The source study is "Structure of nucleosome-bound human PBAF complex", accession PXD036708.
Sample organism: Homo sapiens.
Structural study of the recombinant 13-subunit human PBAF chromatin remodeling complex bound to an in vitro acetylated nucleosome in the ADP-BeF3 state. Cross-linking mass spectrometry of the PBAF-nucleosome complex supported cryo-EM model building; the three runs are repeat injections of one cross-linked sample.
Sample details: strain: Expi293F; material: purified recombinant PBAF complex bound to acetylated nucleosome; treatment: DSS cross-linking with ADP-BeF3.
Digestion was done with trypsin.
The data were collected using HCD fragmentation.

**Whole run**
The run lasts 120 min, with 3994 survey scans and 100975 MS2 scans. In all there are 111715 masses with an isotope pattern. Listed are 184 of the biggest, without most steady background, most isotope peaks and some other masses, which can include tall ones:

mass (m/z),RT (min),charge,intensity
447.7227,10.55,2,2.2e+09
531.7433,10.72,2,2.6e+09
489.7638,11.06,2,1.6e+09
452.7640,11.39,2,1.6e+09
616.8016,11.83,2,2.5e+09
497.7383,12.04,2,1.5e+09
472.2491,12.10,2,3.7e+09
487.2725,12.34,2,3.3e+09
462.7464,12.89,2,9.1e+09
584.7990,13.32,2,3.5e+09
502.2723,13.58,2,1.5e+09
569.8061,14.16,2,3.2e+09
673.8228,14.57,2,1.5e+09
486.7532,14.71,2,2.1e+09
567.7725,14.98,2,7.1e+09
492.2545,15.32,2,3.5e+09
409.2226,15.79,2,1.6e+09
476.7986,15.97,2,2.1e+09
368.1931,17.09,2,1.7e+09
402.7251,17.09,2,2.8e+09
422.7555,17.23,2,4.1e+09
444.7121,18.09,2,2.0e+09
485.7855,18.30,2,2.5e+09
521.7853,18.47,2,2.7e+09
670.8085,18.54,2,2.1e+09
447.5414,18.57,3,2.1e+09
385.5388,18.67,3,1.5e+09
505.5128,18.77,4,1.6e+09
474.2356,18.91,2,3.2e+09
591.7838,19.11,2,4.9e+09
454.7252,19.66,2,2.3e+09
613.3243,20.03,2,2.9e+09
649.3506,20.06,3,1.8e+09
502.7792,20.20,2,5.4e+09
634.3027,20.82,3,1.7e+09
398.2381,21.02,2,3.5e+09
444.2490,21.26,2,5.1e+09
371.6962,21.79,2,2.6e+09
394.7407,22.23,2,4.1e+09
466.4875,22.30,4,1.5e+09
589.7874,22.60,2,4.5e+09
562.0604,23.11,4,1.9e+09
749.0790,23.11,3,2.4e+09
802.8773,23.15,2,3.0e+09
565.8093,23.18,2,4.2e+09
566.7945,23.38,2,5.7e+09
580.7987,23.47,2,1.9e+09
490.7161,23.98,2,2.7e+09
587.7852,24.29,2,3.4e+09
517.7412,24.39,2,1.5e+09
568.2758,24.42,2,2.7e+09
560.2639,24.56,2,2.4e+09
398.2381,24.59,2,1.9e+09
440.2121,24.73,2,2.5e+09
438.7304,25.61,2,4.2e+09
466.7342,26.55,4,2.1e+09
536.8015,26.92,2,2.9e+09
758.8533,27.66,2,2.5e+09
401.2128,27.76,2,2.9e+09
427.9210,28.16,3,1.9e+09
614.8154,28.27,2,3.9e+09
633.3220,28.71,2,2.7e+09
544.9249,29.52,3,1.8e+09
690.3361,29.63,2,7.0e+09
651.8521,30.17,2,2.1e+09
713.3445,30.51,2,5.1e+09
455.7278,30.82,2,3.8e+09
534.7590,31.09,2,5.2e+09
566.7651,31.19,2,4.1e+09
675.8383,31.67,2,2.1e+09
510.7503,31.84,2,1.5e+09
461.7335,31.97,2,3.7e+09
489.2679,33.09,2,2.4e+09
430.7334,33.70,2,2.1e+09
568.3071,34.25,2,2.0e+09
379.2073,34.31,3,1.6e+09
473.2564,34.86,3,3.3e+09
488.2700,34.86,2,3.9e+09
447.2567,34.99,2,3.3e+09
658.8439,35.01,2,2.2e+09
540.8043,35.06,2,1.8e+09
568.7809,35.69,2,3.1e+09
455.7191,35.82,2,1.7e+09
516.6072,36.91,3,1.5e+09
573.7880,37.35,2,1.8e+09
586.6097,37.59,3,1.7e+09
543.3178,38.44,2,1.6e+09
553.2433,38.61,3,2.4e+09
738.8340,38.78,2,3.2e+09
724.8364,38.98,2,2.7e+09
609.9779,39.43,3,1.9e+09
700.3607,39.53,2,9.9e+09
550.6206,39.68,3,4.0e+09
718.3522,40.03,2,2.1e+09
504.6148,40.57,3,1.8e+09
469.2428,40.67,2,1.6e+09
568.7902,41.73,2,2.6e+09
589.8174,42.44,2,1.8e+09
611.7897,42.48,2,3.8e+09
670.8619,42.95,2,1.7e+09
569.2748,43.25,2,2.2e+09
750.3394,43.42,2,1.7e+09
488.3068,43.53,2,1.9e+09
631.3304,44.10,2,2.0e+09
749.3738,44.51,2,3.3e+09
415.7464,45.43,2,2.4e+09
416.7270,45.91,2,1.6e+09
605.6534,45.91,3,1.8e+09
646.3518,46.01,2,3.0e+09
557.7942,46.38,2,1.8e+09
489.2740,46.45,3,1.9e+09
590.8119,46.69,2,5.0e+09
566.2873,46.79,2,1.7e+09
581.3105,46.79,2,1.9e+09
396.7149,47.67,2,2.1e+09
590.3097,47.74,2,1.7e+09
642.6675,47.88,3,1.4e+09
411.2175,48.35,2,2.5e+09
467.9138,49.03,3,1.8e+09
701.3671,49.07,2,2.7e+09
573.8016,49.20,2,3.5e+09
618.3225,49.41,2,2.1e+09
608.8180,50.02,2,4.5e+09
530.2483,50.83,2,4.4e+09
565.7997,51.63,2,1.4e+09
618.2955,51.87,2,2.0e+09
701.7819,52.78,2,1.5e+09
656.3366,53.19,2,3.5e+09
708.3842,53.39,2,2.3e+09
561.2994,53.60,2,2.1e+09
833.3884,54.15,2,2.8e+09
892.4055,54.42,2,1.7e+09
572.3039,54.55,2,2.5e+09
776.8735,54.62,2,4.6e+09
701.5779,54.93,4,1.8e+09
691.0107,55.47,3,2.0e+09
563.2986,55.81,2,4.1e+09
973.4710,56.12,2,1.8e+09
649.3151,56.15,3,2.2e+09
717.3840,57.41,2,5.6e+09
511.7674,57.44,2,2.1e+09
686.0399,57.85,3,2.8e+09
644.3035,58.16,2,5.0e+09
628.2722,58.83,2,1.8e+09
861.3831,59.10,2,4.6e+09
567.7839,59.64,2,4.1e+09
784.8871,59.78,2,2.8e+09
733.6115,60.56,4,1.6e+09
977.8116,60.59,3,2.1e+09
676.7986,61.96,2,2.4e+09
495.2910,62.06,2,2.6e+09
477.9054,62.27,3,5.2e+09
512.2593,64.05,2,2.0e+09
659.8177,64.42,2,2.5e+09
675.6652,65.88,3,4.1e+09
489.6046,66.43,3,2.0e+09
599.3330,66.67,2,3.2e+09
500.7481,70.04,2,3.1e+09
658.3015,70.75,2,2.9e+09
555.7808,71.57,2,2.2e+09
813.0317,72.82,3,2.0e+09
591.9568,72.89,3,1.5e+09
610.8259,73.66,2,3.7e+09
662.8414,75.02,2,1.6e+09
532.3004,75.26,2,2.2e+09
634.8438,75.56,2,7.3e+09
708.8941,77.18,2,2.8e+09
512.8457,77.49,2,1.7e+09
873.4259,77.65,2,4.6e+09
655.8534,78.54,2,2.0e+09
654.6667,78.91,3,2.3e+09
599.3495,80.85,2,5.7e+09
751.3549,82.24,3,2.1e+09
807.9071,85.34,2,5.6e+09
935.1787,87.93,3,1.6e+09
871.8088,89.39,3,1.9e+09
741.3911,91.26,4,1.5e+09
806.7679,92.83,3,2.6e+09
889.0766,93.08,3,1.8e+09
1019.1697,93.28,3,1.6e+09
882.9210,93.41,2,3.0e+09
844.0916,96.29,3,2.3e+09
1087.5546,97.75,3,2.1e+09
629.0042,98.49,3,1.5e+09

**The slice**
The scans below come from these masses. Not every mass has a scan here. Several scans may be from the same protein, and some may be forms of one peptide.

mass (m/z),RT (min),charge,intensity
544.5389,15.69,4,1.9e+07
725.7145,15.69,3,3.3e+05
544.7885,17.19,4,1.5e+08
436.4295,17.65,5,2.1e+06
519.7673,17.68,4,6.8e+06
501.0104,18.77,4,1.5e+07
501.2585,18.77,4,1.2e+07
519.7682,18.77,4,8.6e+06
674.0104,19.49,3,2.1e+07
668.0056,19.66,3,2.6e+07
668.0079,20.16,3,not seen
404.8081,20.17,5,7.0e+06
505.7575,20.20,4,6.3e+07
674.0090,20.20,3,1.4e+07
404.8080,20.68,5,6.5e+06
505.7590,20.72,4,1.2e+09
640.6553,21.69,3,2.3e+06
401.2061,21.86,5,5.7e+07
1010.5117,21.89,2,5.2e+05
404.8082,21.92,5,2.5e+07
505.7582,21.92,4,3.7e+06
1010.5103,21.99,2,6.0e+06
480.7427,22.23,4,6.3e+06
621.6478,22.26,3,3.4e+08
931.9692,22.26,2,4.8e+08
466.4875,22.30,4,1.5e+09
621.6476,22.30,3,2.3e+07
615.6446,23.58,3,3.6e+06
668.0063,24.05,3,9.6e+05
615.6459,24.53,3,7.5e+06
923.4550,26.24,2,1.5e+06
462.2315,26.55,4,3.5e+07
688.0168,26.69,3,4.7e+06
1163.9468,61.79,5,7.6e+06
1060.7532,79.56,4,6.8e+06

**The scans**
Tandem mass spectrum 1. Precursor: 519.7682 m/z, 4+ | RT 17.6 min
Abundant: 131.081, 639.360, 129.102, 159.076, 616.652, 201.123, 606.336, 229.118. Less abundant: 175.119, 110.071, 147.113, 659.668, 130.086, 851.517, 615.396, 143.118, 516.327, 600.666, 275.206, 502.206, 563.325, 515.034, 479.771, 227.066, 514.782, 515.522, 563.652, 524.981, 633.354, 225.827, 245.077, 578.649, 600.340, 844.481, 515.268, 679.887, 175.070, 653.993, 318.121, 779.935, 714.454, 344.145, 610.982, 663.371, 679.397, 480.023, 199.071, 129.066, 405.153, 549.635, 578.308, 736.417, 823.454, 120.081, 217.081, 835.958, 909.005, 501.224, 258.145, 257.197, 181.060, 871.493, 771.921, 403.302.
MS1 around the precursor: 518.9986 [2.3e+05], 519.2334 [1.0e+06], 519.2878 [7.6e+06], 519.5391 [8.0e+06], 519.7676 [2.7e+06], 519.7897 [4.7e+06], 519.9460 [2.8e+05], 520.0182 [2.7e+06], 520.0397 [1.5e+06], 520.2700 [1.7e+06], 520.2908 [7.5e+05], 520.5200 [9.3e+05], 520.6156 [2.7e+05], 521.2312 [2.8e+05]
Candidate peptides:
#1 VEDSSSNGQAHIHVVGVK(cam)R [70%]
Source protein: AT-rich interactive domain-containing protein 2 (ARID2, Q68CP9), if the peptide is right
Assigned peaks: y1 175.119 | y4 516.327 | y5 615.396 | y6 714.454 | y7 851.517 | y12++ 679.397 | y13++ 736.417 | y14++ 779.935 | y15++ 823.454 | y16+++ 578.308 | y17+++ 616.652 | y18+++ 659.668 | b2 229.118 | b3 344.145 | a2 201.123 | precursor-H2O++++ 515.268 | precursor-NH3++++ 515.522 | immonium H 110.071

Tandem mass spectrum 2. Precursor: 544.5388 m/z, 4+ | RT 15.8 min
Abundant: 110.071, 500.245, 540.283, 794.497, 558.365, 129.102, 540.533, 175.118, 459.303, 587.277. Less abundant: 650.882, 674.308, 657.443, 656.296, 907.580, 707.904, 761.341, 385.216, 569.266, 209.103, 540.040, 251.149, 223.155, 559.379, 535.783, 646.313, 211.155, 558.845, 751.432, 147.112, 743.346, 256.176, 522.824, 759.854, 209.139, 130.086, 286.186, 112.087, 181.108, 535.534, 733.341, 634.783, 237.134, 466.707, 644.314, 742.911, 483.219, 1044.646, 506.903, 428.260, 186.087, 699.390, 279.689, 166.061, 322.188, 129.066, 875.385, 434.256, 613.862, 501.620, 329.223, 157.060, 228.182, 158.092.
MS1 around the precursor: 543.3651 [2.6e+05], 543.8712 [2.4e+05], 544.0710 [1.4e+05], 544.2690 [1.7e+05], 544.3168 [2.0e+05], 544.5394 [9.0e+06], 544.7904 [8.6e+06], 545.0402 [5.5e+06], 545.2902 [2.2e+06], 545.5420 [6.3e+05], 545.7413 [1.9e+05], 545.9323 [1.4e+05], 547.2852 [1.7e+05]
Candidate peptides:
#1 RVEDSSSNGQAHIHVVGVKR [99%]
Source protein: AT-rich interactive domain-containing protein 2 (ARID2, Q68CP9)
Assigned peaks: y1 175.118 | y4 459.303 | y5 558.365 | y5++ 279.689 | y6 657.443 | y6++ 329.223 | y7 794.497 | y8 907.580 | y9 1044.646 | y9++ 522.824 | y12++ 650.882 | y12+++ 434.256 | y13++ 707.904 | b2 256.176 | b3 385.216 | b4 500.245 | b5 587.277 | b6 674.308 | b7 761.341 | b8 875.385 | b9++ 466.707 | b12++ 634.783 | b14++ 759.854 | b14+++ 506.903 | y1-NH3 158.092 | y2-NH3 286.186 | y11-NH3++ 613.862 | y13-NH3++ 699.390 | y14-NH3++ 742.911 | b4-NH3 483.219 | b5-H2O 569.266 | b6-H2O 656.296 | a2 228.182 | a6 646.313 | a7 733.341 | precursor-H2O++++ 540.040 | precursor-NH3++++ 540.283 | internal AH-CO 181.108 | internal GQ 186.087 | internal AH 209.103 | internal HV-CO 209.139 | internal HI-CO 223.155 | internal HV 237.134 | internal HI 251.149 | internal AHI 322.188 | immonium H 110.071 | immonium R-NH3 112.087 | precursor-NH3++++ isotope 540.533

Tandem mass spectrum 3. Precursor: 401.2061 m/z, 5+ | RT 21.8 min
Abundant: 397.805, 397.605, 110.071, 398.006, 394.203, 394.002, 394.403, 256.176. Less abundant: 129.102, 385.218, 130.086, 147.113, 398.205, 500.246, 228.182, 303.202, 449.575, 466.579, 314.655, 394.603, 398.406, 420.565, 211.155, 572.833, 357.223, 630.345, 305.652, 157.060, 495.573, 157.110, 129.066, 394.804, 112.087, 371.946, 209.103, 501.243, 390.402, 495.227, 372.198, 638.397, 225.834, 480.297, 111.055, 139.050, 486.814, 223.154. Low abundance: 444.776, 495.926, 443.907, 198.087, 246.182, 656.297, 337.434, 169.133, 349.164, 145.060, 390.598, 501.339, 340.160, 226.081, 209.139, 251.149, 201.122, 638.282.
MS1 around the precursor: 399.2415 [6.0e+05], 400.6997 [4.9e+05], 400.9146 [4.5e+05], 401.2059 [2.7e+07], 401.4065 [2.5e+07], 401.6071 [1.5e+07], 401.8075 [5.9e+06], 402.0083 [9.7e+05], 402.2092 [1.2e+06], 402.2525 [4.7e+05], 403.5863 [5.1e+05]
Against scan 2, the neutral mass is about 173.13 Da lighter. The peaks in common include scan 2's b2, b3 and b4.
Candidate peptides:
#1 RVEDSSSN(-nh3)GQAHIHVVGVK [70%]
Source protein: AT-rich interactive domain-containing protein 2 (ARID2, Q68CP9), if the peptide is right
Assigned peaks: y1 147.113 | y2 246.182 | y3 303.202 | y5 501.339 | y6 638.397 | y8++ 444.776 | y9++ 480.297 | y11++ 572.833 | b2 256.176 | b3 385.218 | b4 500.246 | y1-H2O 129.102 | y1-NH3 130.086 | b6-H2O 656.297 | a2 228.182 | a3 357.223 | precursor-H2O^5 397.605 | precursor-NH3^5 397.805 | internal AH 209.103 | internal HI-CO 223.154 | internal HI 251.149 | immonium H 110.071 | immonium R-NH3 112.087 | precursor-NH3^5 isotope 398.006 | precursor-NH3^5 2nd isotope 398.205 | precursor-NH3^5 3rd isotope 398.406

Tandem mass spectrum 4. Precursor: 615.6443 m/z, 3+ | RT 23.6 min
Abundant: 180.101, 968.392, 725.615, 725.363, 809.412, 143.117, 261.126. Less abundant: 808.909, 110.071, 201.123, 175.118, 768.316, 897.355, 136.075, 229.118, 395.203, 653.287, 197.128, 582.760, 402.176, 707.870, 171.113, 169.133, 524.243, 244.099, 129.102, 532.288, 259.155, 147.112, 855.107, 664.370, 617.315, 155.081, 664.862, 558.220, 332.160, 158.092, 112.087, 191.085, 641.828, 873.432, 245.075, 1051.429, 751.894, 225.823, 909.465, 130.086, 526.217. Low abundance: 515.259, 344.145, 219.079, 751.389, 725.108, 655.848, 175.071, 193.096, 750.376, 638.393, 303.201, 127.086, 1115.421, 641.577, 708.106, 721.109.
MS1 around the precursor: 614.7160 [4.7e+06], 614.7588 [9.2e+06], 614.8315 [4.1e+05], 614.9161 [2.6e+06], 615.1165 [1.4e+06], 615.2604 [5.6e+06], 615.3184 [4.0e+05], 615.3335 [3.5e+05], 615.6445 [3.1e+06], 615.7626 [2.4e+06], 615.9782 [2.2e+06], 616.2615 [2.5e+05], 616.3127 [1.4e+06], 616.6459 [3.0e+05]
Candidate peptides:
#1 VEDSSS(-h2o)NGQAHIHVVGVK [25%]
#2 VEDSS(-h2o)SNGQAHIHVVGVK [5%]
The site of the modification is ambiguous.
Source protein: AT-rich interactive domain-containing protein 2 (ARID2, Q68CP9), if the peptide is right
Assigned peaks, assuming the first: y1 147.112 | y3 303.201 | y6 638.393 | y13++ 664.370 | y14++ 707.870 | y15++ 751.389 | y16++ 808.909 | y17++ 873.432 | b2 229.118 | b3 344.145 | y1-H2O 129.102 | y1-NH3 130.086 | y13-NH3++ 655.848 | a2 201.123 | immonium H 110.071 | y15++ isotope 751.894 | y16++ isotope 809.412

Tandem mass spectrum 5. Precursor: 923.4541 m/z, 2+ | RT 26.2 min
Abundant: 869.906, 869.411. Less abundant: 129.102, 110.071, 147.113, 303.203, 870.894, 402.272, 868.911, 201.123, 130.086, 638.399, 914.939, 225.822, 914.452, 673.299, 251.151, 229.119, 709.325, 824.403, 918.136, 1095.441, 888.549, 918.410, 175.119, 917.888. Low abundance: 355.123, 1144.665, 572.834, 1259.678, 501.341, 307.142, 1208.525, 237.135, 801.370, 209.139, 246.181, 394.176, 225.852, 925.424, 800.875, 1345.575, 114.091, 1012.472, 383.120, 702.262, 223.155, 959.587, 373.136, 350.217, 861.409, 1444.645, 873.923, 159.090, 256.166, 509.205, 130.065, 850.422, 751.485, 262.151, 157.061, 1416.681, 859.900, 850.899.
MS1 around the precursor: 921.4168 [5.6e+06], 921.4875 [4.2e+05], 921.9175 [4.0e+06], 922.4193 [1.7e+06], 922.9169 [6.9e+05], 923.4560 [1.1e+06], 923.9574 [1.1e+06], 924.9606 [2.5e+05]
Candidate peptides:
#1 VEDSSSN(-nh3)GQAHIHVVGVK [70%]
Source protein: AT-rich interactive domain-containing protein 2 (ARID2, Q68CP9), if the peptide is right
Assigned peaks: y1 147.113 | y2 246.181 | y3 303.203 | y4 402.272 | y5 501.341 | y6 638.399 | y7 751.485 | y8 888.549 | y9 959.587 | y11 1144.665 | y11++ 572.834 | y17++ 873.923 | b2 229.119 | b7 702.262 | b11 1095.441 | b12 1208.525 | b13 1345.575 | b13++ 673.299 | b14 1444.645 | b16++ 800.875 | b17++ 850.422 | y1-H2O 129.102 | y1-NH3 130.086 | a2 201.123 | precursor-H2O++ 914.452 | precursor-NH3++ 914.939 | internal VVG 256.166 | internal IHV 350.217 | immonium H 110.071 | b16++ isotope 801.370

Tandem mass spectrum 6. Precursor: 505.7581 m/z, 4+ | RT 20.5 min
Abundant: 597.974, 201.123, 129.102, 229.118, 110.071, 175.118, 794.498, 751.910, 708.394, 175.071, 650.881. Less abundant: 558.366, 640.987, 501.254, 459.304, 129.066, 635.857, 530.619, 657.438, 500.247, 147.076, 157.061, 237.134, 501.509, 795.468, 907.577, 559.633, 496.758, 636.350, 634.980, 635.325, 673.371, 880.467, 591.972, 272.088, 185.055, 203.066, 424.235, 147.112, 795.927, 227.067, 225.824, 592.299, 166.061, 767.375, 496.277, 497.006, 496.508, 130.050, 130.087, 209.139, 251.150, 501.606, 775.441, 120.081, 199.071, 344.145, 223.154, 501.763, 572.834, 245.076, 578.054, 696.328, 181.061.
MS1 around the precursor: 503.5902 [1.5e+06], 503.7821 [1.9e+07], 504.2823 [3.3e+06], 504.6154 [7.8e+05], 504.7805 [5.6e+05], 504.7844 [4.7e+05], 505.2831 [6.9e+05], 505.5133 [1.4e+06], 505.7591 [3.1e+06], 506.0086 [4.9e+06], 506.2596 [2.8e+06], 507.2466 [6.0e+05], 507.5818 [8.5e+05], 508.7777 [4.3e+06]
Compared with scan 2, this peptide measures about 155.12 Da lighter. The peaks in common include that scan's y1, y4, y5, y6, y7, y8 and y12++.
Candidate peptides:
#1 VEDSSSN(deam)GQAHIHVVGVKR [98%]
Source protein: AT-rich interactive domain-containing protein 2 (ARID2, Q68CP9)
Assigned peaks: y1 175.118 | y4 459.304 | y5 558.366 | y6 657.438 | y7 794.498 | y8 907.577 | y12++ 650.881 | y13++ 708.394 | y14++ 751.910 | y14+++ 501.606 | y15+++ 530.619 | y16+++ 559.633 | y17+++ 597.974 | y18+++ 640.987 | b2 229.118 | b3 344.145 | a2 201.123 | precursor-H2O++++ 501.254 | internal SS-CO 147.076 | internal SS-H2O 157.061 | internal SS 175.071 | internal DS-H2O 185.055 | internal DS 203.066 | internal HV-CO 209.139 | internal HI-CO 223.154 | internal ED-H2O 227.067 | internal HV 237.134 | internal ED 245.076 | internal HI 251.150 | immonium H 110.071 | precursor-H2O++++ isotope 501.509 | precursor-H2O++++ 2nd isotope 501.763

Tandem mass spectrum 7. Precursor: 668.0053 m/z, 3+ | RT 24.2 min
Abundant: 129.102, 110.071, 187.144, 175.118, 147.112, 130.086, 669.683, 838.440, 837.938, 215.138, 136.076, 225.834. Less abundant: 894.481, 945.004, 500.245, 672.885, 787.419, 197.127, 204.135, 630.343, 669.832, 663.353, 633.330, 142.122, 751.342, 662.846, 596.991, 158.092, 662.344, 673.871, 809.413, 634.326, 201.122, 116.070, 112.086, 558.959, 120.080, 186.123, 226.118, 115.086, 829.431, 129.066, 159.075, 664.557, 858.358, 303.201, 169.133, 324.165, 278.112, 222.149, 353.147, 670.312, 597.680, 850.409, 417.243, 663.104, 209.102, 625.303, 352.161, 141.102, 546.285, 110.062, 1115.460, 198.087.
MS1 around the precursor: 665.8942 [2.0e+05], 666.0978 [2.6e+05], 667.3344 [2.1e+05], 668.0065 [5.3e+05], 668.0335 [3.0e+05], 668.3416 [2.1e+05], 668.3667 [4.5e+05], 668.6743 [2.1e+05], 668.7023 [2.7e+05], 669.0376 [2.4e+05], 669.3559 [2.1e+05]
Candidate peptides:
#1 RVEDSSSN(-nh3)GQAHIHVVGVK [30%]
Source protein: AT-rich interactive domain-containing protein 2 (ARID2, Q68CP9), if the peptide is right
Assigned peaks: y1 147.112 | y3 303.201 | b4 500.245 | b8 858.358 | b14++ 751.342 | b16++ 850.409 | y1-H2O 129.102 | y1-NH3 130.086 | b2-NH3++ 120.080 | immonium H 110.071 | immonium R-NH3 112.086

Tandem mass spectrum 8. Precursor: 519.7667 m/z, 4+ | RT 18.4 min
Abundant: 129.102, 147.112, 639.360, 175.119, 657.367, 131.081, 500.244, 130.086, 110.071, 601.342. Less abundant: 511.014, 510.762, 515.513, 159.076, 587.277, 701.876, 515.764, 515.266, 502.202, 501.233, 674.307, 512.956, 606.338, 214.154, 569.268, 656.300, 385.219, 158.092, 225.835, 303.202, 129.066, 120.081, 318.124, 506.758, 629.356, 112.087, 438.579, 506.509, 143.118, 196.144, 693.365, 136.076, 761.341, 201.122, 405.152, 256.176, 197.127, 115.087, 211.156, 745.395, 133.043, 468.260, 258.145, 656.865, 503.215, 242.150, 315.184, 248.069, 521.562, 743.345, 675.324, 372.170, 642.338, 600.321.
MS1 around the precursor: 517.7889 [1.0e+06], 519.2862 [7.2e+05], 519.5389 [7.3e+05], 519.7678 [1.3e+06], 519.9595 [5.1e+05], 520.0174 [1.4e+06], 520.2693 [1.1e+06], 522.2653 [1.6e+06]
Candidate peptides:
#1 RVEDSSSNGQAHIH(cam)VVGVK [35%]
#2 RVEDSSSNGQAH(cam)IHVVGVK [35%]
The site of the modification is ambiguous.
Source protein: AT-rich interactive domain-containing protein 2 (ARID2, Q68CP9), if the peptide is right
Assigned peaks, assuming the first: y1 147.112 | y3 303.202 | y11++ 601.342 | y13++ 701.876 | y13+++ 468.260 | y14++ 745.395 | b2 256.176 | b3 385.219 | b4 500.244 | b5 587.277 | b6 674.307 | b7 761.341 | y1-H2O 129.102 | y1-NH3 130.086 | y13-NH3++ 693.365 | b2-NH3++ 120.081 | b5-H2O 569.268 | b6-H2O 656.300 | b7-H2O++ 372.170 | precursor-H2O++++ 515.266 | precursor-NH3++++ 515.513 | immonium H 110.071 | immonium R-NH3 112.087 | precursor-NH3++++ isotope 515.764

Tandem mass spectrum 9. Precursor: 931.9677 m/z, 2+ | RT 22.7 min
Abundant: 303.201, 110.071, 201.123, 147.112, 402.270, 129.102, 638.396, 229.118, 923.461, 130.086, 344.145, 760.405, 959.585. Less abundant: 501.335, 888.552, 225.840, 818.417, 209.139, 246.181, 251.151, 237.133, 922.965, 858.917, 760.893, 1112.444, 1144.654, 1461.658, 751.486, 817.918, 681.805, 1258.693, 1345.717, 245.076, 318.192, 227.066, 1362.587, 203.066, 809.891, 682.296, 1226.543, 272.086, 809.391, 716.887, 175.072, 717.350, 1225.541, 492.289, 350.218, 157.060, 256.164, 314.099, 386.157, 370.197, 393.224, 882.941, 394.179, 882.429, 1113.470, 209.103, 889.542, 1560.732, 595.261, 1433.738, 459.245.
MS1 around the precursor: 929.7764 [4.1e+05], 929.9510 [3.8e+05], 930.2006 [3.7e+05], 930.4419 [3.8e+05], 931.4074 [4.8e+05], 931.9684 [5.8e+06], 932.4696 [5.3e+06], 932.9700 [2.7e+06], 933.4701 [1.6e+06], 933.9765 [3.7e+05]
Candidate peptides:
#1 VEDSSSNGQAHIHVVGVK [99%]
Source protein: AT-rich interactive domain-containing protein 2 (ARID2, Q68CP9)
Assigned peaks: y1 147.112 | y2 246.181 | y3 303.201 | y4 402.270 | y5 501.335 | y6 638.396 | y7 751.486 | y8 888.552 | y9 959.585 | y11 1144.654 | y12 1258.693 | y13 1345.717 | y14++ 716.887 | y15++ 760.405 | y16++ 817.918 | y17++ 882.429 | b2 229.118 | b3 344.145 | b11 1112.444 | b12 1225.541 | b13 1362.587 | b13++ 681.805 | b14 1461.658 | b15 1560.732 | b16++ 809.391 | b17++ 858.917 | y1-H2O 129.102 | y1-NH3 130.086 | a2 201.123 | precursor-H2O++ 922.965 | precursor-NH3++ 923.461 | internal SS-H2O 157.060 | internal SS 175.072 | internal DS 203.066 | internal AH 209.103 | internal HV-CO 209.139 | internal ED-H2O 227.066 | internal HV 237.133 | internal ED 245.076 | internal HI 251.151 | internal VVG 256.164 | internal IHV 350.218 | internal HVVG 393.224 | internal GQAH 394.179 | internal AHIH 459.245 | immonium H 110.071 | b16++ isotope 809.891 | y16++ isotope 818.417 | b12 isotope 1226.543

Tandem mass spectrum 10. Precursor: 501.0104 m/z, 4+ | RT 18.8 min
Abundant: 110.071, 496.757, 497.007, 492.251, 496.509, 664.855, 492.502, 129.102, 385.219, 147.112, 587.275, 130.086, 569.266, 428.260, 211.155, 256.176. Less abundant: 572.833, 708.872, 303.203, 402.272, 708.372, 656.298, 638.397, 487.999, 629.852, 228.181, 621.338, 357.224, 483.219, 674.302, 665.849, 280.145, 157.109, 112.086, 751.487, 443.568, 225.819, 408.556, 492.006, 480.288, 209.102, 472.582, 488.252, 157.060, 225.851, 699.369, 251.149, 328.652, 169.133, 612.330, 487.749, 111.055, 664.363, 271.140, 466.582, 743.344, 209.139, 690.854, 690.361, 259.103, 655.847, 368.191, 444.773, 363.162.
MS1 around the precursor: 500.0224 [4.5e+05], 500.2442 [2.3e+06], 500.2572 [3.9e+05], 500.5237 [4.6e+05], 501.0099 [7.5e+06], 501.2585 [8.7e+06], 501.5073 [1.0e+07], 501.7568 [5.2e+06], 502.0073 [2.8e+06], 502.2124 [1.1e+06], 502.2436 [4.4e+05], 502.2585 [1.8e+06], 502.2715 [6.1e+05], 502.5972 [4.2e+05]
Compared with scan 9, this peptide measures about 138.09 Da heavier. The peaks in common include scan 9's y1, y3, y4, y6 and y7.
Candidate peptides:
#1 RVEDSSS(-h2o)NGQAHIHVVGVK [75%]
#2 RVEDSS(-h2o)SNGQAHIHVVGVK [10%]
The site of the modification is ambiguous.
Source protein: AT-rich interactive domain-containing protein 2 (ARID2, Q68CP9)
Assigned peaks, assuming the first: y1 147.112 | y3 303.203 | y4 402.272 | y6 638.397 | y7 751.487 | y8++ 444.773 | y9++ 480.288 | y11++ 572.833 | y12++ 629.852 | y13++ 664.363 | b2 256.176 | b3 385.219 | b5 587.275 | b6 674.302 | y1-H2O 129.102 | y1-NH3 130.086 | y12-NH3++ 621.338 | y13-NH3++ 655.847 | y14-NH3++ 699.369 | b3-NH3 368.191 | b4-NH3 483.219 | b5-H2O 569.266 | b6-H2O 656.298 | b6-H2O++ 328.652 | b7-H2O++ 363.162 | a2 228.181 | a3 357.224 | precursor-H2O++++ 496.509 | precursor-NH3++++ 496.757 | internal SS(-h2o) 157.060 | internal AH 209.102 | internal HI 251.149 | immonium H 110.071 | immonium R-NH3 112.086 | precursor-NH3++++ isotope 497.007

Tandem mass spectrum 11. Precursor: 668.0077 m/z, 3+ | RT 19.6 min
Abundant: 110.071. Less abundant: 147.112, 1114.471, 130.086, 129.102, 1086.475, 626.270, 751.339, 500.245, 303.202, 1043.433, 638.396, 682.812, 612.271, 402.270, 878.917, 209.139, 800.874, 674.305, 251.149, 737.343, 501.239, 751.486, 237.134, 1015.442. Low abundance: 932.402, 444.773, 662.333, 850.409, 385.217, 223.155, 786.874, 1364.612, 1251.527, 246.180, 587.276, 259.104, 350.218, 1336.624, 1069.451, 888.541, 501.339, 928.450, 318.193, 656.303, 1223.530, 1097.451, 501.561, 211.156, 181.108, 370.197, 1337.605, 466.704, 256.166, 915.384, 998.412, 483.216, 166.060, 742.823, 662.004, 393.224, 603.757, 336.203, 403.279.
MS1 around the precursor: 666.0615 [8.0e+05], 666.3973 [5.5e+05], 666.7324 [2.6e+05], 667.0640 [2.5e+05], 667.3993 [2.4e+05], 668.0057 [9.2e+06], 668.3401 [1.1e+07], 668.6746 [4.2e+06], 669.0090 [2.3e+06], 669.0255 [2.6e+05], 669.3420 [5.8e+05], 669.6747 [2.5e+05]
Against scan 9, this peptide measures about 139.08 Da heavier. Recurring here: that scan's y1, y2, y3, y4, y5, y6, y7 and y8. Shifted by that mass, divided by the ion's charge: that scan's b11 to 1251.527 (b12 here), b12 to 1364.612 (b13 here), b13++ to 751.339 (b14++ here), b16++ to 878.917 (b17++ here), b17++ to 928.450 (b18++ here).
Candidate peptides:
#1 RVEDSSSNGQ(-nh3)AHIHVVGVK [70%]
Source protein: AT-rich interactive domain-containing protein 2 (ARID2, Q68CP9), if the peptide is right
Assigned peaks: y1 147.112 | y2 246.180 | y3 303.202 | y4 402.270 | y5 501.339 | y6 638.396 | y7 751.486 | y8 888.541 | y8++ 444.773 | b3 385.217 | b4 500.245 | b5 587.276 | b6 674.305 | b9 932.402 | b9++ 466.704 | b10 1043.433 | b11 1114.471 | b12 1251.527 | b12++ 626.270 | b13 1364.612 | b13++ 682.812 | b14++ 751.339 | b15++ 800.874 | b16++ 850.409 | b17++ 878.917 | b18++ 928.450 | y1-H2O 129.102 | y1-NH3 130.086 | b4-NH3 483.216 | b6-H2O 656.303 | b9-NH3 915.384 | b11-NH3 1097.451 | b14-NH3++ 742.823 | a10 1015.442 | a11 1086.475 | a12 1223.530 | a13 1336.624 | precursor-H2O+++ 662.004 | precursor-NH3+++ 662.333 | internal HV-CO 209.139 | internal HI-CO 223.155 | internal HV 237.134 | internal HI 251.149 | internal VVG 256.166 | internal SNG 259.104 | internal HVV 336.203 | internal IHV 350.218 | internal HVVG 393.224 | immonium H 110.071

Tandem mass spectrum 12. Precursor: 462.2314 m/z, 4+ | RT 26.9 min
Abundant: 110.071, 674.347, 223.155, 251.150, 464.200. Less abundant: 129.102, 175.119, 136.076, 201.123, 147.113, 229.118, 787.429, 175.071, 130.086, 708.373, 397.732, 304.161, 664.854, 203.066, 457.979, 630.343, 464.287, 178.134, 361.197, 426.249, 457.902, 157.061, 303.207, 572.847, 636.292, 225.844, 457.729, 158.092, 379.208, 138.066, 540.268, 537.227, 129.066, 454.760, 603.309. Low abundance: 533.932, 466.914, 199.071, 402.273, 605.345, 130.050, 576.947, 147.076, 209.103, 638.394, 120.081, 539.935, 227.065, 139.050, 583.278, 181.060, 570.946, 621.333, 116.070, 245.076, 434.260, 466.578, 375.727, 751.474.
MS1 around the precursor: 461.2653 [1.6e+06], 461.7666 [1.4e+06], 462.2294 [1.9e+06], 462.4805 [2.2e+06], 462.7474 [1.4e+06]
Relative to scan 9, the neutral mass is about 17.02 Da lighter. Recurring here: scan 9's b2, y1, y3, y4, y6 and y7. Shifted by that mass, divided by the ion's charge: scan 9's y14++ to 708.373.
Candidate peptides:
#1 VEDSSSN(-nh3)GQAHIHVVGVK [50%]
#2 VEDSSSNGQ(-nh3)AHIHVVGVK [20%]
The site of the modification is ambiguous.
Source protein: AT-rich interactive domain-containing protein 2 (ARID2, Q68CP9), if the peptide is right
Assigned peaks, assuming the first: y1 147.113 | y3 303.207 | y4 402.273 | y6 638.394 | y7 751.474 | y12++ 621.333 | y13++ 664.854 | y14++ 708.373 | y16+++ 539.935 | b2 229.118 | y1-H2O 129.102 | y1-NH3 130.086 | a2 201.123 | precursor-H2O++++ 457.729 | precursor-NH3++++ 457.979 | immonium H 110.071 | y16+++ isotope 540.268

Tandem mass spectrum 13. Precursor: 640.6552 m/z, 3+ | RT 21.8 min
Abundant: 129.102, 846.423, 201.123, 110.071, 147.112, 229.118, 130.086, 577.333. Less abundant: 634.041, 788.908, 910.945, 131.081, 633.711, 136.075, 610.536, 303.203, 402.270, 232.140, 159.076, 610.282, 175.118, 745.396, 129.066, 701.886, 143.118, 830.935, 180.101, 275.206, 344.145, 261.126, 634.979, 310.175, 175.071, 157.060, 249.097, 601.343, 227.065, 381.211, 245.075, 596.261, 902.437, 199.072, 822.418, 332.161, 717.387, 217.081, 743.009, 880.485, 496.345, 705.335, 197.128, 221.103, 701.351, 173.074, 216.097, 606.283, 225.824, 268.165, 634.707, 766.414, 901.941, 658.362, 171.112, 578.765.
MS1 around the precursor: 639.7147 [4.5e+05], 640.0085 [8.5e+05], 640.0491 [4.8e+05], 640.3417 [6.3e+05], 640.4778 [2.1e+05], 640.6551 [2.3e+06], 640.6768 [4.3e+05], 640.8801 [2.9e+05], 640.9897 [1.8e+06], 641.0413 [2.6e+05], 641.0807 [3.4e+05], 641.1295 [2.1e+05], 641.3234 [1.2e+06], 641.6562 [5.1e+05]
Candidate peptides:
#1 VEDSSSNGQAH(cam)IHVVGVK [35%]
#2 VEDSSSNGQAHIH(cam)VVGVK [35%]
The site of the modification is ambiguous.
Source protein: AT-rich interactive domain-containing protein 2 (ARID2, Q68CP9), if the peptide is right
Assigned peaks, assuming the first: y1 147.112 | y3 303.203 | y4 402.270 | y11++ 601.343 | y12++ 658.362 | y13++ 701.886 | y14++ 745.396 | y15++ 788.908 | y16++ 846.423 | y17++ 910.945 | b2 229.118 | b3 344.145 | y1-H2O 129.102 | y1-NH3 130.086 | y17-H2O++ 901.941 | y17-NH3++ 902.437 | a2 201.123 | precursor-NH3+++ 634.979 | internal SS-H2O 157.060 | internal SS 175.071 | internal ED-CO 217.081 | internal ED-H2O 227.065 | internal ED 245.075 | immonium H 110.071

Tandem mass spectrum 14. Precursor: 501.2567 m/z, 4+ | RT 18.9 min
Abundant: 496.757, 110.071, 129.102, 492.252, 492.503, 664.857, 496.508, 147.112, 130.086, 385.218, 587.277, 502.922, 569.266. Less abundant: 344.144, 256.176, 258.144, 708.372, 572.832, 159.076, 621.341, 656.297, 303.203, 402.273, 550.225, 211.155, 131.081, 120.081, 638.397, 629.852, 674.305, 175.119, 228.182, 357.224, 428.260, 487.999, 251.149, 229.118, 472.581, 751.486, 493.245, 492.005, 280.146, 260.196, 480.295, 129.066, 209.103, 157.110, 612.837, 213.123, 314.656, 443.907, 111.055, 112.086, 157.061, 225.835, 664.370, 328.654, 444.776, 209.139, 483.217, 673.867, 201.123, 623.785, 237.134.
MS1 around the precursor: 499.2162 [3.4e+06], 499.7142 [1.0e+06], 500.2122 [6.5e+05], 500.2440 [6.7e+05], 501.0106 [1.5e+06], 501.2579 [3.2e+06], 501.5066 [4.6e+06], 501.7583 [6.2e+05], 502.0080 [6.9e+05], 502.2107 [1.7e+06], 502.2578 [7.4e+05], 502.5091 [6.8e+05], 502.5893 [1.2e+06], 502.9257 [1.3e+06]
Against scan 9, the neutral mass is about 139.08 Da heavier. Shared peaks include that scan's y1, y3, y4, y6 and y7.
Candidate peptides:
#1 RVEDSSSN(-nh3)GQAHIHVVGVK [70%]
Source protein: AT-rich interactive domain-containing protein 2 (ARID2, Q68CP9), if the peptide is right
Assigned peaks: y1 147.112 | y3 303.203 | y4 402.273 | y6 638.397 | y7 751.486 | y8++ 444.776 | y9++ 480.295 | y11++ 572.832 | y12++ 621.341 | y13++ 664.857 | y14++ 708.372 | y14+++ 472.581 | b2 256.176 | b3 385.218 | b5 587.277 | b6 674.305 | y1-H2O 129.102 | y1-NH3 130.086 | b2-NH3++ 120.081 | b4-NH3 483.217 | b5-H2O 569.266 | b6-H2O 656.297 | b6-H2O++ 328.654 | a2 228.182 | a3 357.224 | precursor-H2O++++ 496.757 | internal VE-CO 201.123 | internal AH 209.103 | internal HV-CO 209.139 | internal VE 229.118 | internal HV 237.134 | internal HI 251.149 | internal VED 344.144 | immonium H 110.071 | immonium R-NH3 112.086

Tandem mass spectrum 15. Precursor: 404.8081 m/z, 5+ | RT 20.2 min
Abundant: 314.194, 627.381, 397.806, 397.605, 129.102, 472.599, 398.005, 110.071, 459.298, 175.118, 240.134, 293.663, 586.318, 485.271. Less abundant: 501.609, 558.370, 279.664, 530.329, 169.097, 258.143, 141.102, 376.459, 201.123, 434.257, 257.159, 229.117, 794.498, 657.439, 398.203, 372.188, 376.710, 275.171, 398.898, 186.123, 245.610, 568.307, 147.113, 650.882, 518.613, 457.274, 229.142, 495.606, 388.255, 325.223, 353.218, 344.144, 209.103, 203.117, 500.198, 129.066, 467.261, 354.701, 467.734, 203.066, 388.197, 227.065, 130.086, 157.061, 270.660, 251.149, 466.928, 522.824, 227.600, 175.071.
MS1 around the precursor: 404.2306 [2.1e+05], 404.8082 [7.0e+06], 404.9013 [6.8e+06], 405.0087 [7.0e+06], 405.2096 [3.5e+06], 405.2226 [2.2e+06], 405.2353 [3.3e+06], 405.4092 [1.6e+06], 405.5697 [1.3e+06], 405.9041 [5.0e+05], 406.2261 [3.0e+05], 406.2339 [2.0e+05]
The same neutral mass as scan 6, at another charge and at about the same time. The peaks in common include that scan's b3, y1, y4, y5, y6, y7, y12++ and y14+++.
Candidate peptides:
#1 VEDSSSN(deam)GQAHIHVVGVKR [90%]
Source protein: AT-rich interactive domain-containing protein 2 (ARID2, Q68CP9)
Assigned peaks: y1 175.118 | y4 459.298 | y5 558.370 | y6 657.439 | y7 794.498 | y9++ 522.824 | y12++ 650.882 | y12+++ 434.257 | y13+++ 472.599 | y14+++ 501.609 | b2 229.117 | b3 344.144 | b5-H2O 500.198 | a2 201.123 | immonium H 110.071

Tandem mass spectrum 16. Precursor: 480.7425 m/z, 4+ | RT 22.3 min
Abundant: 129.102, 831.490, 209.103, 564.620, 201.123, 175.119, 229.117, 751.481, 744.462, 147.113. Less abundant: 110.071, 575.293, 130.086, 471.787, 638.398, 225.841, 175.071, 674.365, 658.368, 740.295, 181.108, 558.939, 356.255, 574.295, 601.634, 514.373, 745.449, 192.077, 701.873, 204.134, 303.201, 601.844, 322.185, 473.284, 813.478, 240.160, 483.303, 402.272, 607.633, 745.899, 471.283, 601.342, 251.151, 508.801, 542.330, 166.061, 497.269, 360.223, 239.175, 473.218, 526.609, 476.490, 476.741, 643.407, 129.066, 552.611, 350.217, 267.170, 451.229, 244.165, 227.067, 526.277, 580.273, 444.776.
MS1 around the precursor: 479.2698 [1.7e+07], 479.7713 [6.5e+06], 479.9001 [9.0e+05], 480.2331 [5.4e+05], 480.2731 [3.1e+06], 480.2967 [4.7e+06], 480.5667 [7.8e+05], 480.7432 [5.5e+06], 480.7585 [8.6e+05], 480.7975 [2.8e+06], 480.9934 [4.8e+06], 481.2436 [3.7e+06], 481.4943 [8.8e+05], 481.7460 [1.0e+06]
Relative to scan 9, this peptide measures about 57.02 Da heavier. Shared peaks include that scan's b2, y1, y3, y4, y6 and y7.
Candidate peptides:
#1 VEDSSSNGQAH(cam)IHVVGVK [75%]
Source protein: AT-rich interactive domain-containing protein 2 (ARID2, Q68CP9), if the peptide is right
Assigned peaks: y1 147.113 | y3 303.201 | y4 402.272 | y6 638.398 | y7 751.481 | y8++ 473.284 | y9++ 508.801 | y11++ 601.342 | y12++ 658.368 | y13++ 701.873 | y14+++ 497.269 | y15+++ 526.277 | y16+++ 564.620 | y17+++ 607.633 | b2 229.117 | b16+++ 558.939 | y1-H2O 129.102 | y1-NH3 130.086 | a2 201.123 | precursor-NH3++++ 476.490 | internal IHV 350.217 | immonium H 110.071 | precursor-NH3++++ isotope 476.741 | y15+++ isotope 526.609 | y11++ isotope 601.844

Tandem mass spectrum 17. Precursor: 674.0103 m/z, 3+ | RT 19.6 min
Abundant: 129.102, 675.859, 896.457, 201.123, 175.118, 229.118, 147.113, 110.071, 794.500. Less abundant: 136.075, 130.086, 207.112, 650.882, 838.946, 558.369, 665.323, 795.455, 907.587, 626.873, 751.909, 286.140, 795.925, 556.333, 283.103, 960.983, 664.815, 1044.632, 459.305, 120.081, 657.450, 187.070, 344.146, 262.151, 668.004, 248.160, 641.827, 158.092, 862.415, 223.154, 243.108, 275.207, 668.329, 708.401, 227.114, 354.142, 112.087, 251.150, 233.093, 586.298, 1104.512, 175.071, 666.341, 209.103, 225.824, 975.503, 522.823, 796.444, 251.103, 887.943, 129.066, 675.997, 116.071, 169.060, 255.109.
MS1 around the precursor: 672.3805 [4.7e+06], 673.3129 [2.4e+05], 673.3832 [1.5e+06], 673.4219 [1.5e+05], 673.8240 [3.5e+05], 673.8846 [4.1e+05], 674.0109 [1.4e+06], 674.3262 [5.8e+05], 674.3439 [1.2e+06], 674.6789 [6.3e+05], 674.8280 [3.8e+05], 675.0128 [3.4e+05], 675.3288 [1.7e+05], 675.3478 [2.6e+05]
The same neutral mass as scan 15, at another charge. Shared peaks include that scan's b3, y1, y4, y5, y6, y7, y9++ and y12++.
Candidate peptides:
#1 VEDSSSN(deam)GQAHIHVVGVKR [98%]
Source protein: AT-rich interactive domain-containing protein 2 (ARID2, Q68CP9)
Assigned peaks: y1 175.118 | y4 459.305 | y5 558.369 | y6 657.450 | y7 794.500 | y8 907.587 | y9 1044.632 | y9++ 522.823 | y12++ 650.882 | y13++ 708.401 | y14++ 751.909 | y16++ 838.946 | y17++ 896.457 | y18++ 960.983 | b2 229.118 | b3 344.146 | y1-NH3 158.092 | y17-NH3++ 887.943 | a2 201.123 | precursor-H2O+++ 668.004 | precursor-NH3+++ 668.329 | internal SS 175.071 | internal AH 209.103 | internal HI-CO 223.154 | internal HI 251.150 | immonium H 110.071 | immonium R-NH3 112.087

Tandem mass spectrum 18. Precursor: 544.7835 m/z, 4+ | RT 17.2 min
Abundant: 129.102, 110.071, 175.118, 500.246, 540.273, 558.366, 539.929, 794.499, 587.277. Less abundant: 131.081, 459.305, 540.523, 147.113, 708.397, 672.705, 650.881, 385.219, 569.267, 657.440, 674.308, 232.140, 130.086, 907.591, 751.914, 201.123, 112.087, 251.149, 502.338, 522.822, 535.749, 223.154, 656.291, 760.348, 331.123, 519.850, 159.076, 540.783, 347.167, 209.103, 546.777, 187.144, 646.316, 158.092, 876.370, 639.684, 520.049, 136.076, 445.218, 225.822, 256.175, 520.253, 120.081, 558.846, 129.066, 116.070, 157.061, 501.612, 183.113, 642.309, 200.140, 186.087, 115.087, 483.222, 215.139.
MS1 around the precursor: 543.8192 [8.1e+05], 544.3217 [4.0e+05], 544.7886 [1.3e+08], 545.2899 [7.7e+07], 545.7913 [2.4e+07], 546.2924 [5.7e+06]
Compared with scan 2, this peptide measures about 0.98 Da heavier. Recurring here: scan 2's y1, y4, y5, y6, y7, y8, y9++ and y12++. Moved by the same mass, divided by the ion's charge: scan 2's b8 to 876.370, b14++ to 760.348, y13++ to 708.397.
Candidate peptides:
#1 RVEDSSSN(deam)GQAHIHVVGVKR [99%]
Source protein: AT-rich interactive domain-containing protein 2 (ARID2, Q68CP9)
Assigned peaks: y1 175.118 | y4 459.305 | y5 558.366 | y6 657.440 | y7 794.499 | y8 907.591 | y9++ 522.822 | y12++ 650.881 | y13++ 708.397 | y14++ 751.914 | y14+++ 501.612 | b2 256.175 | b3 385.219 | b4 500.246 | b5 587.277 | b6 674.308 | b8 876.370 | b14++ 760.348 | y1-NH3 158.092 | b2-NH3++ 120.081 | b4-NH3 483.222 | b5-H2O 569.267 | b6-H2O 656.291 | a6 646.316 | precursor-NH3++++ 540.523 | internal GQ 186.087 | internal AH 209.103 | internal HI-CO 223.154 | internal HI 251.149 | immonium H 110.071 | immonium R-NH3 112.087

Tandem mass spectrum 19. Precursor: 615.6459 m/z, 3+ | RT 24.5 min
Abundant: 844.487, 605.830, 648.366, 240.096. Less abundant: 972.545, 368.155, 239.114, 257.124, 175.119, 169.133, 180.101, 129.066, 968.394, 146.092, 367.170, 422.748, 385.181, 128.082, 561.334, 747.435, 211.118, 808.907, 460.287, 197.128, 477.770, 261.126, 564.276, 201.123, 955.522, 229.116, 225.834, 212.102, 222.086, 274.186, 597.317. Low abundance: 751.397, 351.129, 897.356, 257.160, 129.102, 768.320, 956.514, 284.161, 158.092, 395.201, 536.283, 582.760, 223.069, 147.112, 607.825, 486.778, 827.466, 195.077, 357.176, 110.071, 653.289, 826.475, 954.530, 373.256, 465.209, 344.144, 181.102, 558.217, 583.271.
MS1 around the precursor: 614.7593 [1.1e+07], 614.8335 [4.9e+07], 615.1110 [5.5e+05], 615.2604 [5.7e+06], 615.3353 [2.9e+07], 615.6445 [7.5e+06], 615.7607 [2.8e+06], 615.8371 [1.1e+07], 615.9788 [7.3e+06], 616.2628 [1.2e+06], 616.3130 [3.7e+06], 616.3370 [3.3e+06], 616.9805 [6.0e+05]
Candidate peptides: not identified

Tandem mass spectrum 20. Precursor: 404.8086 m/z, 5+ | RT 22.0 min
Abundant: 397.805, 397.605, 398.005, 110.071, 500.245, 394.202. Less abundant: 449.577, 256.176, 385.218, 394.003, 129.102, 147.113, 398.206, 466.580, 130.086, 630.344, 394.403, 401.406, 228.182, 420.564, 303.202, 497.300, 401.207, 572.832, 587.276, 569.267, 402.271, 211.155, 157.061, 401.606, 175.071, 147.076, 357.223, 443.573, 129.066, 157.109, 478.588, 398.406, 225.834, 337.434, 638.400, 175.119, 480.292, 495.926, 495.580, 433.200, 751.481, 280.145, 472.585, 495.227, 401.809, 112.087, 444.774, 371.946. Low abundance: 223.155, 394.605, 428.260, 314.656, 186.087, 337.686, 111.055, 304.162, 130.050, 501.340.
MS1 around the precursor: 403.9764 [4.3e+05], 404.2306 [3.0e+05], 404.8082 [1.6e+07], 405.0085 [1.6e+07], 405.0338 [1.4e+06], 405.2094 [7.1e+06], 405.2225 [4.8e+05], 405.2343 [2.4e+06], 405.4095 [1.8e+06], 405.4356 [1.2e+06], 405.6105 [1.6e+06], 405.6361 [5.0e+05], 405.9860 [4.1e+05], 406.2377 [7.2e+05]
Relative to scan 18, the neutral mass is about 156.10 Da lighter. Shared peaks include that scan's b2, b3, b4 and b5. Shifted by that mass: scan 18's y4 to 303.202 (y3 here), y5 to 402.271 (y4 here), y6 to 501.340 (y5 here), y7 to 638.400 (y6 here), y8 to 751.481 (y7 here).
Candidate peptides:
#1 RVEDSSSN(deam)GQAHIHVVGVK [98%]
Source protein: AT-rich interactive domain-containing protein 2 (ARID2, Q68CP9)
Assigned peaks: y1 147.113 | y3 303.202 | y4 402.271 | y5 501.340 | y6 638.400 | y7 751.481 | y8++ 444.774 | y9++ 480.292 | y11++ 572.832 | y12++ 630.344 | y12+++ 420.564 | y13+++ 449.577 | y14+++ 478.588 | b2 256.176 | b3 385.218 | b4 500.245 | b5 587.276 | y1-H2O 129.102 | y1-NH3 130.086 | b5-H2O 569.267 | a2 228.182 | a3 357.223 | precursor-H2O^5 401.207 | precursor-NH3^5 401.406 | internal SS-CO 147.076 | internal SS-H2O 157.061 | internal SS 175.071 | internal GQ 186.087 | immonium H 110.071 | immonium R-NH3 112.087 | precursor-NH3^5 isotope 401.606 | precursor-NH3^5 2nd isotope 401.809

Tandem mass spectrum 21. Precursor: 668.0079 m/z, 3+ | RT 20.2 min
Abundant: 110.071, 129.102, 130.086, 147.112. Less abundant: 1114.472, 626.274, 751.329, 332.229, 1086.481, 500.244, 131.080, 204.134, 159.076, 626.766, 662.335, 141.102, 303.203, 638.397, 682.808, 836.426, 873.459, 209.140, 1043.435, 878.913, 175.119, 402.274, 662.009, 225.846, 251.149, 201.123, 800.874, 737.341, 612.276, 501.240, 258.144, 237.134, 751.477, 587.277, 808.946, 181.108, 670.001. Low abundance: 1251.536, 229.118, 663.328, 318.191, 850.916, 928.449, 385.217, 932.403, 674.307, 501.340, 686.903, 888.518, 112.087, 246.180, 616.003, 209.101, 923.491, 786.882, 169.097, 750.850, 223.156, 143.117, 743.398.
Relative to scan 20, this peptide measures about 18.00 Da lighter. Recurring here: that scan's b4, b5, y1, y3, y4, y5, y6 and y7.
Candidate peptides:
#1 RVEDSSSNGQ(-nh3)AHIHVVGVK [65%]
#2 RVEDSSSN(-nh3)GQAHIHVVGVK [5%]
The site of the modification is ambiguous.
Source protein: AT-rich interactive domain-containing protein 2 (ARID2, Q68CP9), if the peptide is right
Assigned peaks, assuming the first: y1 147.112 | y2 246.180 | y3 303.203 | y4 402.274 | y5 501.340 | y6 638.397 | y7 751.477 | b3 385.217 | b4 500.244 | b5 587.277 | b6 674.307 | b9 932.403 | b10 1043.435 | b11 1114.472 | b12 1251.536 | b12++ 626.274 | b13++ 682.808 | b15++ 800.874 | b17++ 878.913 | b18++ 928.449 | y1-H2O 129.102 | y1-NH3 130.086 | a11 1086.481 | precursor-H2O+++ 662.009 | precursor-NH3+++ 662.335 | internal AH-CO 181.108 | internal VE-CO 201.123 | internal AH 209.101 | internal HV-CO 209.140 | internal HI-CO 223.156 | internal VE 229.118 | internal HV 237.134 | internal HI 251.149 | immonium H 110.071 | immonium R-NH3 112.087

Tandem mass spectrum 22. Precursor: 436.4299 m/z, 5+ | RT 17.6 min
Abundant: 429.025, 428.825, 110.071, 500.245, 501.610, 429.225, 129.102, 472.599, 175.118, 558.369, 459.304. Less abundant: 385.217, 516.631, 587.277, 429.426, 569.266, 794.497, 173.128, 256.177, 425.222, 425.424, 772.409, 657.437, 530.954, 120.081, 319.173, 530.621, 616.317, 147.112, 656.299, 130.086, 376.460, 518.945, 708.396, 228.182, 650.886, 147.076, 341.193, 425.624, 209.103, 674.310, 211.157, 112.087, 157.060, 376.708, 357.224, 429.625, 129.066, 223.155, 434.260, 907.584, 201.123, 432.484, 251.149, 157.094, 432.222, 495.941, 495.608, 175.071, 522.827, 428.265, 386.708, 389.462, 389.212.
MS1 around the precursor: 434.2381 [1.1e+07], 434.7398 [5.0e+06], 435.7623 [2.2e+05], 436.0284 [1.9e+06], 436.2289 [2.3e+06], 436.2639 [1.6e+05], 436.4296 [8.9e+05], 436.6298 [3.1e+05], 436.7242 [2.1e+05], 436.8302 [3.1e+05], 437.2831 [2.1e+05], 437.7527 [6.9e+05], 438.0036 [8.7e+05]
Candidate peptides:
#1 RVEDSSSN(deam)GQAHIHVVGVKR isolated at M+2 [90%]
Source protein: AT-rich interactive domain-containing protein 2 (ARID2, Q68CP9)
Assigned peaks: y1 175.118 | y4 459.304 | y5 558.369 | y6 657.437 | y7 794.497 | y8 907.584 | y9++ 522.827 | y12++ 650.886 | y12+++ 434.260 | y13++ 708.396 | y13+++ 472.599 | y14+++ 501.610 | y15+++ 530.621 | b2 256.177 | b3 385.217 | b4 500.245 | b5 587.277 | b6 674.310 | b2-NH3++ 120.081 | b5-H2O 569.266 | b6-H2O 656.299 | a2 228.182 | a3 357.224 | internal SS-CO 147.076 | internal SS-H2O 157.060 | internal SS 175.071 | internal AH 209.103 | internal HI-CO 223.155 | internal HI 251.149 | immonium H 110.071 | immonium R-NH3 112.087 | y15+++ isotope 530.954

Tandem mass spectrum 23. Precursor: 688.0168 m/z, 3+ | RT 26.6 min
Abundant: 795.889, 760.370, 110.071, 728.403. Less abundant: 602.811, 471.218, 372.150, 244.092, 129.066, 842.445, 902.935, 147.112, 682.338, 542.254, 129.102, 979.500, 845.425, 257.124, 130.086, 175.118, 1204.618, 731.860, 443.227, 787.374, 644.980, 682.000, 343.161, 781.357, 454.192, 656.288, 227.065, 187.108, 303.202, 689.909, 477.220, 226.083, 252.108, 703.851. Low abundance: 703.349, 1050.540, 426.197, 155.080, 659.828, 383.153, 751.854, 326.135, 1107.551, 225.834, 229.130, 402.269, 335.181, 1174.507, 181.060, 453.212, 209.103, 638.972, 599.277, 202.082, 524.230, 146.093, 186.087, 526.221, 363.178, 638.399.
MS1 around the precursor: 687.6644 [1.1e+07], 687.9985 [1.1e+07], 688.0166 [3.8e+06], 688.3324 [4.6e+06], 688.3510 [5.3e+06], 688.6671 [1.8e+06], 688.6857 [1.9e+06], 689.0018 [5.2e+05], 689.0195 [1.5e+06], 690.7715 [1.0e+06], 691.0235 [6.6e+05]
Candidate peptides:
#1 (carb)-RVEDSSSNGQAHIHVVGVK [35%]
Source protein: AT-rich interactive domain-containing protein 2 (ARID2, Q68CP9), if the peptide is right
Assigned peaks: y1 147.112 | y3 303.202 | y4 402.269 | y6 638.399 | b11 1174.507 | b12++ 656.288 | b14++ 781.357 | y1-H2O 129.102 | y1-NH3 130.086 | b4-NH3 526.221 | precursor-NH3+++ 682.338 | immonium H 110.071

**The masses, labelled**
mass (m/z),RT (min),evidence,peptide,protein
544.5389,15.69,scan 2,RVEDSSSNGQAHIHVVGVKR,ARID2
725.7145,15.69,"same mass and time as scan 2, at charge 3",RVEDSSSNGQAHIHVVGVKR,ARID2
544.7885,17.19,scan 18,RVEDSSSN(deam)GQAHIHVVGVKR,ARID2
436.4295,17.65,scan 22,RVEDSSSN(deam)GQAHIHVVGVKR isolated at M+2,ARID2
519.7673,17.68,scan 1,VEDSSSNGQAHIHVVGVK(cam)R (uncertain),"ARID2, if the peptide is right"
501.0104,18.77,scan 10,RVEDSSS(-h2o)NGQAHIHVVGVK (site uncertain),ARID2
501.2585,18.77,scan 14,RVEDSSSN(-nh3)GQAHIHVVGVK (uncertain),"ARID2, if the peptide is right"
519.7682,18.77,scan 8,RVEDSSSNGQAHIH(cam)VVGVK (only a guess),"ARID2, if the peptide is right"
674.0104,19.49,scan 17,VEDSSSN(deam)GQAHIHVVGVKR,ARID2
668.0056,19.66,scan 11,RVEDSSSNGQ(-nh3)AHIHVVGVK (uncertain),"ARID2, if the peptide is right"
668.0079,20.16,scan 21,RVEDSSSNGQ(-nh3)AHIHVVGVK (uncertain),"ARID2, if the peptide is right"
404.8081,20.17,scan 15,VEDSSSN(deam)GQAHIHVVGVKR,ARID2
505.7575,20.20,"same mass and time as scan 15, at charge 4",VEDSSSN(deam)GQAHIHVVGVKR,ARID2
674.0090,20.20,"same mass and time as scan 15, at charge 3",VEDSSSN(deam)GQAHIHVVGVKR,ARID2
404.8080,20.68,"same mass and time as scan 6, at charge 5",VEDSSSN(deam)GQAHIHVVGVKR,ARID2
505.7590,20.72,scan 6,VEDSSSN(deam)GQAHIHVVGVKR,ARID2
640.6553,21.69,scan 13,VEDSSSNGQAH(cam)IHVVGVK (only a guess),"ARID2, if the peptide is right"
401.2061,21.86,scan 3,RVEDSSSN(-nh3)GQAHIHVVGVK (uncertain),"ARID2, if the peptide is right"
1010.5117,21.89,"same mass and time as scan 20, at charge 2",RVEDSSSN(deam)GQAHIHVVGVK,ARID2
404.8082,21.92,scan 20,RVEDSSSN(deam)GQAHIHVVGVK,ARID2
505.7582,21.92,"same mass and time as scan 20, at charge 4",RVEDSSSN(deam)GQAHIHVVGVK,ARID2
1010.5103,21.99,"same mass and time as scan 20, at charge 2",RVEDSSSN(deam)GQAHIHVVGVK,ARID2
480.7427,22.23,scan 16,VEDSSSNGQAH(cam)IHVVGVK (uncertain),"ARID2, if the peptide is right"
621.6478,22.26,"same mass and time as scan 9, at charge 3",VEDSSSNGQAHIHVVGVK,ARID2
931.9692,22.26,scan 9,VEDSSSNGQAHIHVVGVK,ARID2
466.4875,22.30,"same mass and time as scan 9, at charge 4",VEDSSSNGQAHIHVVGVK,ARID2
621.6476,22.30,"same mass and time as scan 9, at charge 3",VEDSSSNGQAHIHVVGVK,ARID2
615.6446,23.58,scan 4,VEDSSS(-h2o)NGQAHIHVVGVK (only a guess),"ARID2, if the peptide is right"
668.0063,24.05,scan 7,RVEDSSSN(-nh3)GQAHIHVVGVK (only a guess),"ARID2, if the peptide is right"
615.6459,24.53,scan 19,unknown,-
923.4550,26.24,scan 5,VEDSSSN(-nh3)GQAHIHVVGVK (uncertain),"ARID2, if the peptide is right"
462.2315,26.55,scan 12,VEDSSSN(-nh3)GQAHIHVVGVK (uncertain),"ARID2, if the peptide is right"
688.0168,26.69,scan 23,(carb)-RVEDSSSNGQAHIHVVGVK (only a guess),"ARID2, if the peptide is right"
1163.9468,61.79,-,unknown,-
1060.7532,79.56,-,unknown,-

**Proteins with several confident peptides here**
- Scans 2, 6, 9, 10, 15, 17, 18, 20 and 22: 4 peptides of AT-rich interactive domain-containing protein 2 (ARID2, Q68CP9). These scans cover residues 582-601 of its 1835 residues. Scans 1, 3, 4, 5, 7, 8, 11, 12, 13, 14, 16, 21 and 23 may belong here too.